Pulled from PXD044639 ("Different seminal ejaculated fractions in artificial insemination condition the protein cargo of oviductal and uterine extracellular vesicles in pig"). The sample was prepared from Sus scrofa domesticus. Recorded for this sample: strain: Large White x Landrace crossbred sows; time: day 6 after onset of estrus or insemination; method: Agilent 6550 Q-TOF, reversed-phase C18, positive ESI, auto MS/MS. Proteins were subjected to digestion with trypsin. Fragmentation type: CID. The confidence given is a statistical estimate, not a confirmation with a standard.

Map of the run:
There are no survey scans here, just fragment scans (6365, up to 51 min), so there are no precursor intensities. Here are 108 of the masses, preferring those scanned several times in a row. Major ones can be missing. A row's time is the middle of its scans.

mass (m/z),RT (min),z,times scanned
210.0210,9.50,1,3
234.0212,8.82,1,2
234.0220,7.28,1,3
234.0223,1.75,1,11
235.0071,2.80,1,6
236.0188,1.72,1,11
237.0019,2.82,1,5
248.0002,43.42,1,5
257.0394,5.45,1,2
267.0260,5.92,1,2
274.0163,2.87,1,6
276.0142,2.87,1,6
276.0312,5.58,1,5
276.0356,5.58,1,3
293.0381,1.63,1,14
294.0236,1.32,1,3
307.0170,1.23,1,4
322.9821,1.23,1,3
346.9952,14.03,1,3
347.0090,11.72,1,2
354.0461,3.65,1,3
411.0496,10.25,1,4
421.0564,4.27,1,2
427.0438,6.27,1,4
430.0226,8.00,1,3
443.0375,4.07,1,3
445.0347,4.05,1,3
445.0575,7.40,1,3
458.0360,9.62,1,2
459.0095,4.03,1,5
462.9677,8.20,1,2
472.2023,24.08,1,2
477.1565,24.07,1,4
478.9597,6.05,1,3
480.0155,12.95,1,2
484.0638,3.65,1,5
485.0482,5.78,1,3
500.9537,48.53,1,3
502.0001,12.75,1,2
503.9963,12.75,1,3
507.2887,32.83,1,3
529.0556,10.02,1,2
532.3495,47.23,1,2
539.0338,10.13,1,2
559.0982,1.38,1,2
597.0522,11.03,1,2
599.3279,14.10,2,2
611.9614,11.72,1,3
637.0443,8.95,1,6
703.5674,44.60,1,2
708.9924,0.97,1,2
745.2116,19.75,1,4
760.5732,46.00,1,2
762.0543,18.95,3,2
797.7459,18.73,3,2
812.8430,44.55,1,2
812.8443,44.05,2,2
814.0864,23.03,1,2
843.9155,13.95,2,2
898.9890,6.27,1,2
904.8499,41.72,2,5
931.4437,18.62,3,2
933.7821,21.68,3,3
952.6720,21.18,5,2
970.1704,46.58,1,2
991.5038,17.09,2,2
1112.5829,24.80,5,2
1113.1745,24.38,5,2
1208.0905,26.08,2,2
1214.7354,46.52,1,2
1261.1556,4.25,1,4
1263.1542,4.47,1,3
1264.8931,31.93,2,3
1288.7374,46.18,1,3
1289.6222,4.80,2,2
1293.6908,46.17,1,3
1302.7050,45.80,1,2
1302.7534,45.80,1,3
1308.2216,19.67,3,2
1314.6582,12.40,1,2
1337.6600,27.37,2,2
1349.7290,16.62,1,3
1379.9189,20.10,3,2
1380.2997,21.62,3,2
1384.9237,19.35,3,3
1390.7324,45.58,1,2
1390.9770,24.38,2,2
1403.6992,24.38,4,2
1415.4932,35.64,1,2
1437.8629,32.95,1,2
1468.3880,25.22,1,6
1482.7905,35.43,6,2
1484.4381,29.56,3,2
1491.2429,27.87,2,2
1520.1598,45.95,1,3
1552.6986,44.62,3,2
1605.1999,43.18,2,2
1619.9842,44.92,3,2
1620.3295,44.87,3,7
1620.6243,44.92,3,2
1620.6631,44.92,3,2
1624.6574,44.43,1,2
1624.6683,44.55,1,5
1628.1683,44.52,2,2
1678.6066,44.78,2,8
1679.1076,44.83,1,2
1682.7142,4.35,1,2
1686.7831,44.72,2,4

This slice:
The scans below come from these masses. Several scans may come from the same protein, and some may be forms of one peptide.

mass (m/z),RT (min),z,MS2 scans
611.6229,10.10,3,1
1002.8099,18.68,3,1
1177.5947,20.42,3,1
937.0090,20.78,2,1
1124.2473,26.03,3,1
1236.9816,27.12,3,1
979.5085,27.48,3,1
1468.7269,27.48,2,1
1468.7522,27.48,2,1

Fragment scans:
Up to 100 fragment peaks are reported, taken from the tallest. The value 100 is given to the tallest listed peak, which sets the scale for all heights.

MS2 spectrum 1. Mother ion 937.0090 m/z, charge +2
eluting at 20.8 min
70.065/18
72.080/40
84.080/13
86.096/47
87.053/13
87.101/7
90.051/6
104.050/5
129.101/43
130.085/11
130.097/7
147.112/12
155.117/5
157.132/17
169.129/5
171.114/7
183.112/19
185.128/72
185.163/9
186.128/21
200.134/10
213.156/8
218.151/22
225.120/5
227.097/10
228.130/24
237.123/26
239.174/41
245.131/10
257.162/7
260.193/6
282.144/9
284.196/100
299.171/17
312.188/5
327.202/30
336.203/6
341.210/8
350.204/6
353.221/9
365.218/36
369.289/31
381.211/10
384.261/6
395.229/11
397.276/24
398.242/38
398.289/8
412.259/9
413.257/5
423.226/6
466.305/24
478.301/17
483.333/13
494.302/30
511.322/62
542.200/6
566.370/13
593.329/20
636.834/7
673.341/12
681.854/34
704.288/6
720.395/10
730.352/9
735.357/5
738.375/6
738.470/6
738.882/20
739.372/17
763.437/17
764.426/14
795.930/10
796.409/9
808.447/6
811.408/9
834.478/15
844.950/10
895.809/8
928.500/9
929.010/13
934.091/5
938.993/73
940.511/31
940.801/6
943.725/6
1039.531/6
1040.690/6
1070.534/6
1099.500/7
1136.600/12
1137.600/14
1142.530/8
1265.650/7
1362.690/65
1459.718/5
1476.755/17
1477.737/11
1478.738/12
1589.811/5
Annotation: 147.112 -> y1 +K | 218.151 -> y2 +A | 365.218 -> y3 +F | 478.301 -> y4 +I | 593.329 -> y5 +D | 763.437 -> y7 +GL | 834.478 -> y8 +A | 1136.600 -> y11 +SNT | 1265.650 -> y12 +E | 1362.690 -> y13 +P | 681.854 -> y13^2 | 1476.755 -> y14 +N | 738.882 -> y14^2 | 1589.811 -> y15 +L | 844.950 -> y16^2 +V | 185.128 -> b2 +LA | 284.196 -> b3 +V | 397.276 -> b4 +L | 511.322 -> b5 +N | 1039.531 -> b10 | 129.101 -> y1-18 | 130.085 -> y1-17 | 673.341 -> y13-17^2 | 1459.718 -> y14-17 | 730.352 -> y14-17^2 | 494.302 -> b5-17 | 720.395 -> b7-17 | 157.132 -> a2 | 928.500 -> parent-17^2 | 171.114 -> AV internal | 327.202 -> VLN internal | 398.242 -> AVLN internal | 70.065 -> imm. P | 72.080 -> imm. V | 84.080 -> imm. K-17 | 86.096 -> imm. L/I | 87.101 -> imm. L/I 13C | 929.010 -> parent-17^2 13C | 1137.600 -> y11 13C
Likeliest peptide: LAVLNPESNTAGLDIFAK (confidence 0.99)

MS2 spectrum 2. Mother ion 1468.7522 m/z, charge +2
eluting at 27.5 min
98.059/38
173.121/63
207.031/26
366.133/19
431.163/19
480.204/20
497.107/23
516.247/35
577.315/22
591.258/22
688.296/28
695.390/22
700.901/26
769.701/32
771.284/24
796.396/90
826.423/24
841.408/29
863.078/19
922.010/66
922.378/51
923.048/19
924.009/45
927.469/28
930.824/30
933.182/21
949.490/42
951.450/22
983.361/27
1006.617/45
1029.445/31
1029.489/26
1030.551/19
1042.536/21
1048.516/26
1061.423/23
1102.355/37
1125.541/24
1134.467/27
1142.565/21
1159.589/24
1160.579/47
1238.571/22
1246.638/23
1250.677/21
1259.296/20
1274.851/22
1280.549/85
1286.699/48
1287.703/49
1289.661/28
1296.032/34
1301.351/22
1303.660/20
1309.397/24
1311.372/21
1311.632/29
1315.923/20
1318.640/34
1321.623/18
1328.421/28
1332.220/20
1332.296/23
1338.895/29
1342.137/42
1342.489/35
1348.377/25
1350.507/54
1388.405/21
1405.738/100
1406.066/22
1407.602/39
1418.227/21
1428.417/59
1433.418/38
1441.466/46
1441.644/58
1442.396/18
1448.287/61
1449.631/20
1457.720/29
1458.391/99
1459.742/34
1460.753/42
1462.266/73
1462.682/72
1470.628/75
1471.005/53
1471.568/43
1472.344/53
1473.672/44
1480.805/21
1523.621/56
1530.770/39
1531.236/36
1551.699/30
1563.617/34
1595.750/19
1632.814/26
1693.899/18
Annotation: 577.315 -> y5 | 1286.699 -> y12 | 591.258 -> b6 | 1159.589 -> b11 | 1246.638 -> b12 +S | 1303.660 -> b13 +G | 1029.489 -> b10-17 | 1142.565 -> b11-17 | 1632.814 -> b16-18 | 1459.742 -> parent-18^2 | 1287.703 -> y12 13C
Likeliest peptide: SGMALMEVNLLSGFTVPSDSLPLSETLK (confidence 0.60)

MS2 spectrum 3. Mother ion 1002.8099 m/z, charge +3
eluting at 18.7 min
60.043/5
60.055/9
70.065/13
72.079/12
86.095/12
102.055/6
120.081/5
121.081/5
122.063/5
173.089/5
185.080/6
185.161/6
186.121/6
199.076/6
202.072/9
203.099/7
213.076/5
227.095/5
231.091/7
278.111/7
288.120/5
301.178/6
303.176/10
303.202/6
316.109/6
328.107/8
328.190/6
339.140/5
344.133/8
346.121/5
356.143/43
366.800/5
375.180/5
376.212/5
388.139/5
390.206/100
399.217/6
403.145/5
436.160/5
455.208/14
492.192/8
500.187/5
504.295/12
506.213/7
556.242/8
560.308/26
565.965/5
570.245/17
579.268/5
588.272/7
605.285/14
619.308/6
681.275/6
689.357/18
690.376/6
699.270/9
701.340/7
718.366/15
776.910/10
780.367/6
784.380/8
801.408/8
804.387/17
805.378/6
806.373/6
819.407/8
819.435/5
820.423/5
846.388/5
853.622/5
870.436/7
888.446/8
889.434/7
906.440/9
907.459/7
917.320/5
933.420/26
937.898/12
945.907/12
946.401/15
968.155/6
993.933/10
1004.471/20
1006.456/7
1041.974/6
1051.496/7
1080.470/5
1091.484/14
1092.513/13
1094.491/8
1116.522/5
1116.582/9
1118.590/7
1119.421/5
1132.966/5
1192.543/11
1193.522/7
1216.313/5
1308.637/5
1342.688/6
Annotation: 303.176 -> y2 +QR | 390.206 -> y3 +S | 560.308 -> y5 +GI | 689.357 -> y6 +E | 804.387 -> y7 +D | 933.420 -> y8 +E | 1004.471 -> y9 +A | 1091.484 -> y10 +S | 1192.543 -> y11 +T | 945.907 -> y17^2 | 1094.491 -> y20^2 +SPL | 328.190 -> b3 +VLD | 605.285 -> b5 +NY | 718.366 -> b6 +L | 819.435 -> b7 +T | 906.440 -> b8 +S | 1116.582 -> b10 +PL | 1342.688 -> b12 +PE | 993.933 -> y18-17^2 | 1041.974 -> y19-18^2 | 588.272 -> b5-17 | 701.340 -> b6-17 | 801.408 -> b7-18 | 888.446 -> b8-18 | 889.434 -> b8-17 | 185.161 -> a2 | 690.376 -> a6 | 278.111 -> NY internal | 346.121 -> DET internal | 356.143 -> PEE internal | 403.145 -> SAED internal | 455.208 -> PEEV internal | 70.065 -> imm. P | 72.079 -> imm. V | 86.095 -> imm. L/I | 102.055 -> imm. E | 946.401 -> y17^2 13C
Likeliest peptide: VLDNYLTSPLPEEVDETSAEDEGISQR (confidence 0.99)

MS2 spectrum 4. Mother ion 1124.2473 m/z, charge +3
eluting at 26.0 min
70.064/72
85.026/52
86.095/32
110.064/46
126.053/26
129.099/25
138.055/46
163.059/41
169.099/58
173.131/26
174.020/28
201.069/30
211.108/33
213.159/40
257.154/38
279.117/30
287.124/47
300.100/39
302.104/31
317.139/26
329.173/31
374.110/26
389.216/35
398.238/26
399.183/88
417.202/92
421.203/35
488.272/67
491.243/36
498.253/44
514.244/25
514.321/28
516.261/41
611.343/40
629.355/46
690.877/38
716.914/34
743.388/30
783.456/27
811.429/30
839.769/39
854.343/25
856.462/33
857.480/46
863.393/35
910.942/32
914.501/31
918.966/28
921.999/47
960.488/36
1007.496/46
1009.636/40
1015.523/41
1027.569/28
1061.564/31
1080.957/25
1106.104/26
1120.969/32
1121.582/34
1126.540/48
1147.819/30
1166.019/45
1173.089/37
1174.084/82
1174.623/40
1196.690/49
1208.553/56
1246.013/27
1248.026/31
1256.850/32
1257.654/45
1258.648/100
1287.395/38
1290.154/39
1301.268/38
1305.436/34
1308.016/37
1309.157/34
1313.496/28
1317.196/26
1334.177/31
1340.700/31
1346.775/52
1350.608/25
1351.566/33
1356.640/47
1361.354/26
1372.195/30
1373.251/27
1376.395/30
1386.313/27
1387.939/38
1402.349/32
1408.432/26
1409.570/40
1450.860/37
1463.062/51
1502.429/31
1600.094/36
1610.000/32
Annotation: 1173.089 -> y23^2 | 417.202 -> b4 | 516.261 -> b5 +V | 629.355 -> b6 +I | 743.388 -> b7 +N | 856.462 -> b8 +I | 399.183 -> b4-18 | 498.253 -> b5-18 | 611.343 -> b6-18 | 173.131 -> a2 | 488.272 -> a5 | 70.064 -> imm. P | 86.095 -> imm. L/I
Likeliest peptide: SITDVINIGIGGSDLGPLMVTEALKPYSAEGPR (confidence 0.60)

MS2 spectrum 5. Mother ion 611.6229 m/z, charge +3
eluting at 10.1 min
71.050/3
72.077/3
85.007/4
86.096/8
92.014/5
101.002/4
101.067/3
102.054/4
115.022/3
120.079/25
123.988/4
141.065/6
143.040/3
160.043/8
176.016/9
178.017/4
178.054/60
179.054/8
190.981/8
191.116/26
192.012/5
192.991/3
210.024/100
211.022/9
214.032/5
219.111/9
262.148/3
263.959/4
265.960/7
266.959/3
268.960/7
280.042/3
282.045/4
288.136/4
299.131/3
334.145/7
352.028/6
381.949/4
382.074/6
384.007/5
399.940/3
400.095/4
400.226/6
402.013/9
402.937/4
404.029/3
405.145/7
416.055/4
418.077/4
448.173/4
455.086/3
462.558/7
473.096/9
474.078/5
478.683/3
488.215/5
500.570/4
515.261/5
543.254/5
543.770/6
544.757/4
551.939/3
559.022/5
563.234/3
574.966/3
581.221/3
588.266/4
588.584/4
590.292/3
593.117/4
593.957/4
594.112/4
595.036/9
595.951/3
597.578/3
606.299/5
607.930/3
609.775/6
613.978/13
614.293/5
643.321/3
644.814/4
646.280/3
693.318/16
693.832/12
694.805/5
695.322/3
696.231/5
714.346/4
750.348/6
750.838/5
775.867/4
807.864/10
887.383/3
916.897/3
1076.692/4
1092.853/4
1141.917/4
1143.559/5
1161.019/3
Annotation: 400.226 -> y4 | 515.261 -> y5 +D | 643.321 -> y6 +Q | 714.346 -> y7 +A | 543.770 -> y10^2 +DKE | 693.318 -> y13^2 +PAM | 750.348 -> y14^2 +N | 500.570 -> y14^3 | 807.864 -> y15^2 +D | 219.111 -> b2 +AF | 334.145 -> b3 +D | 191.116 -> a2 | 102.054 -> imm. E | 120.079 -> imm. F
Likeliest peptide: AFDNPAMDKEAQDGAPR (confidence 0.99)

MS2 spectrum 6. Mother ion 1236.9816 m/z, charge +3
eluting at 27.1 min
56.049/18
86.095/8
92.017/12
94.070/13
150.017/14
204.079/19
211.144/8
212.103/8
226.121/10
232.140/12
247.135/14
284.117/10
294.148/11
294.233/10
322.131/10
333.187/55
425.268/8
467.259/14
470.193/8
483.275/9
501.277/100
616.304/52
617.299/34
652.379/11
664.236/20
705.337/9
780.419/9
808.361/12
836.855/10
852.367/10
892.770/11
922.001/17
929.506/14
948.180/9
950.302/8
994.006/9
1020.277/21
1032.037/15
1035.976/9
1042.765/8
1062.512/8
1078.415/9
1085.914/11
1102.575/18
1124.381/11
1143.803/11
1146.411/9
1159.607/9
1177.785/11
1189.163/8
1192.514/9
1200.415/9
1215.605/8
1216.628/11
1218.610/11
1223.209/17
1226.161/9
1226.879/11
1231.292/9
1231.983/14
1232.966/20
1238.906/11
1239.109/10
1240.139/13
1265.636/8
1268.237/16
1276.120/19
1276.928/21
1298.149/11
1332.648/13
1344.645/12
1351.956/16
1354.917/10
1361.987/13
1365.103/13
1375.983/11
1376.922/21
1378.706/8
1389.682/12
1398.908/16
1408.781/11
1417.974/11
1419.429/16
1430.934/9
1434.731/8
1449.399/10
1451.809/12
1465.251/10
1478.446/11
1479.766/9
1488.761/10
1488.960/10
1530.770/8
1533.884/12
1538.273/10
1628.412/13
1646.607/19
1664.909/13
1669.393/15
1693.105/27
Annotation: 232.140 -> y2 +GR | 333.187 -> y3 +T | 501.277 -> y5 +PA | 616.304 -> y6 +D | 929.506 -> y9 +TLV | 1332.648 -> y13 | 1215.605 -> b11 | 705.337 -> b7-18 | 1488.761 -> b29-18^2 | 1231.292 -> parent-17^3 | 86.095 -> imm. L/I
Likeliest peptide: SFFQAAAEHLLPAGATLPLLEAQAATC[Carbamidomethyl]TLVDPATGR (confidence 0.60)

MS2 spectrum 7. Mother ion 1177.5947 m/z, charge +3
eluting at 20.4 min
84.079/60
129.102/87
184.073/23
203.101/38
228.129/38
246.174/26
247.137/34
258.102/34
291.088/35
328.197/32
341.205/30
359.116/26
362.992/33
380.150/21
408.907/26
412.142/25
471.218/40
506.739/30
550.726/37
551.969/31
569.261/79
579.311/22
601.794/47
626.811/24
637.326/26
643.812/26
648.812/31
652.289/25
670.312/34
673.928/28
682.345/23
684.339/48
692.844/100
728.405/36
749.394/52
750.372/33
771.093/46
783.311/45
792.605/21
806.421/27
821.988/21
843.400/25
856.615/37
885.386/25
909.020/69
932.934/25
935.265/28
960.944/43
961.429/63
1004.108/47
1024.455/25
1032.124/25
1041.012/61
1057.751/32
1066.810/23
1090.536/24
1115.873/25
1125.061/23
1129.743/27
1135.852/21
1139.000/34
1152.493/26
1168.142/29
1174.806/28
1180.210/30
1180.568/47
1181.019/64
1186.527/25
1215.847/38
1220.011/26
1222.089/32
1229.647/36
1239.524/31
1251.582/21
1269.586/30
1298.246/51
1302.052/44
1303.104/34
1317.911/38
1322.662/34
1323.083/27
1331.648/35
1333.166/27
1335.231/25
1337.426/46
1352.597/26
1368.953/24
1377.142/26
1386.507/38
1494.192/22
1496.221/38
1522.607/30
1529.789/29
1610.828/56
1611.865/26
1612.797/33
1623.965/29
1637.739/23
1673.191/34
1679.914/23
Annotation: 652.289 -> y5 | 1152.493 -> y9 | 1239.524 -> y10 +S | 1352.597 -> y11 +L | 960.944 -> y16^2 | 1637.739 -> y28^2 | 728.405 -> b7 | 843.400 -> b8 +D | 692.844 -> b13^2 | 749.394 -> b14^2 +I | 1610.828 -> b15 +L | 129.102 -> y1-18 | 471.218 -> b9-17^2 | 648.812 -> b12-17^2 | 684.339 -> b13-17^2 | 84.079 -> imm. K-17
Likeliest peptide: KAGTQELDDQVQAILPDEQVLSEEEIDENFK (confidence 0.90)

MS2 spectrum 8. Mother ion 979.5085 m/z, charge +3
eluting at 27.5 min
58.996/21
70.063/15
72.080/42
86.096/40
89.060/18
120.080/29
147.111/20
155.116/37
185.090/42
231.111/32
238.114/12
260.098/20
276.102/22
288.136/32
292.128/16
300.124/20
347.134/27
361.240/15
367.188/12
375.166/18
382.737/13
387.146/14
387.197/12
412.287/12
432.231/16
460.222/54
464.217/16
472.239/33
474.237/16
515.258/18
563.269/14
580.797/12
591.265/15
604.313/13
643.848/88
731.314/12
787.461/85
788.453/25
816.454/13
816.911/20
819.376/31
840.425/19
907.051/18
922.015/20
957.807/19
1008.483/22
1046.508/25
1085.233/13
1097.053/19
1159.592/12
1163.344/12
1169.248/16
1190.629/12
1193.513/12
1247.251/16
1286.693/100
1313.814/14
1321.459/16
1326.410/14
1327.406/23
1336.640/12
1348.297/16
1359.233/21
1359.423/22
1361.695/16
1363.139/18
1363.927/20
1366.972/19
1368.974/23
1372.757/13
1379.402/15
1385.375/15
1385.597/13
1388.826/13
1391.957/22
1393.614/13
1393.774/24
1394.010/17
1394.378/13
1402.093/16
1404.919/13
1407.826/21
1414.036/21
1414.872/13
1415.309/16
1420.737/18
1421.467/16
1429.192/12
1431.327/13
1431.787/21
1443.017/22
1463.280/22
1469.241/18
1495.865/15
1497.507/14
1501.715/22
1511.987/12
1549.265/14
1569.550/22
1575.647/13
Annotation: 147.111 -> y1 +K | 361.240 -> y3 +TL | 787.461 -> y7 | 1286.693 -> y12 | 643.848 -> y12^2 | 276.102 -> b3 +SGM | 347.134 -> b4 +A | 460.222 -> b5 +L | 591.265 -> b6 +M | 819.376 -> b8 +EV | 1046.508 -> b10 +NL | 1159.592 -> b11 +L | 432.231 -> a5 | 563.269 -> a6 | 292.128 -> SGF internal | 70.063 -> imm. P | 72.080 -> imm. V | 86.096 -> imm. L/I | 120.080 -> imm. F
Likeliest peptide: SGMALMEVNLLSGFTVPSDSLPLSETLK (confidence 0.90)

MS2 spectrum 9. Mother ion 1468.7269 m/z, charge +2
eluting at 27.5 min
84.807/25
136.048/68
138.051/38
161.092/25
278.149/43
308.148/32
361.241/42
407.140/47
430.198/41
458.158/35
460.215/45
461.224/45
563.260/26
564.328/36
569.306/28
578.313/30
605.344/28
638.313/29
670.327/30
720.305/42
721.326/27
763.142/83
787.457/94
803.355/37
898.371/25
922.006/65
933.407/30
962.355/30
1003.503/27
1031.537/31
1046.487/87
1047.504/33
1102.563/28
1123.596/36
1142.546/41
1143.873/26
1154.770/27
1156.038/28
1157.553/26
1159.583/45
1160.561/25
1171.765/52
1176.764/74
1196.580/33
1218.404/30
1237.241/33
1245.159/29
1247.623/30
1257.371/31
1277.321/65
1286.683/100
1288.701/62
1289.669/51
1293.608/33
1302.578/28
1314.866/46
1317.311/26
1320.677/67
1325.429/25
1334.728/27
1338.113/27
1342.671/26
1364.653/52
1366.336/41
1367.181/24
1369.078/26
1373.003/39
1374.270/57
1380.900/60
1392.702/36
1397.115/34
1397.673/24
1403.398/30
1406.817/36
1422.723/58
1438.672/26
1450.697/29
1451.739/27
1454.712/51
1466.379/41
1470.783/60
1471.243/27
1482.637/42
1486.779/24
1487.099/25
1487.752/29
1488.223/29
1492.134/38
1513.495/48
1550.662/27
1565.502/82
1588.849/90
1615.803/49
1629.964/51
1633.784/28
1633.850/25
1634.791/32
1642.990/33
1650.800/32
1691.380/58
The same neutral mass as scan 8, in a different charge state and at about the same time. Recurring here: scan 8's b5, b10, b11, y3, y7 and y12.
Annotation: 361.241 -> y3 +TLK | 787.457 -> y7 | 1286.683 -> y12 | 1486.779 -> y14 +TV | 1633.850 -> y15 +F | 460.215 -> b5 | 720.305 -> b7 +ME | 933.407 -> b9 +VN | 1046.487 -> b10 +L | 1159.583 -> b11 +L | 1450.697 -> b14 +SGF | 1650.800 -> b16 +TV | 1142.546 -> b11-17 | 1633.784 -> b16-17 | 1634.791 -> b16-17 13C
Likeliest peptide: SGMALMEVNLLSGFTVPSDSLPLSETLK (confidence 0.90)

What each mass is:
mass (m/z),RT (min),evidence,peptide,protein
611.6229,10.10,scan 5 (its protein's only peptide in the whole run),AFDNPAMDKEAQDGAPR,Sodium-dependent phosphate transport protein 2B (A0A8D1W0N8) (rests on one peptide)
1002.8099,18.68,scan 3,VLDNYLTSPLPEEVDETSAEDEGISQR,CLIC1
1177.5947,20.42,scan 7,KAGTQELDDQVQAILPDEQVLSEEEIDENFK,CAPN1
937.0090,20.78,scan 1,LAVLNPESNTAGLDIFAK,a variant or close relative of CLIC1
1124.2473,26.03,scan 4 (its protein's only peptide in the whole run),SITDVINIGIGGSDLGPLMVTEALKPYSAEGPR (uncertain),"GPI, if the peptide is right (rests on one peptide)"
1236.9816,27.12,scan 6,SFFQAAAEHLLPAGATLPLLEAQAATC[Carbamidomethyl]TLVDPATGR (uncertain),"Epiplakin (A0A8D0NKH7), if the peptide is right"
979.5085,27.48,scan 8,SGMALMEVNLLSGFTVPSDSLPLSETLK,CD109 molecule (A0A8D1YUA6)
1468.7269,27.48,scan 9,SGMALMEVNLLSGFTVPSDSLPLSETLK,CD109 molecule (A0A8D1YUA6)
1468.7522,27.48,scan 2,SGMALMEVNLLSGFTVPSDSLPLSETLK (uncertain),"CD109 molecule (A0A8D1YUA6), if the peptide is right"

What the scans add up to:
- Scans 1 and 3: 2 peptides of Chloride intracellular channel protein (CLIC1, A0A0B8S0A2) or of its close relatives.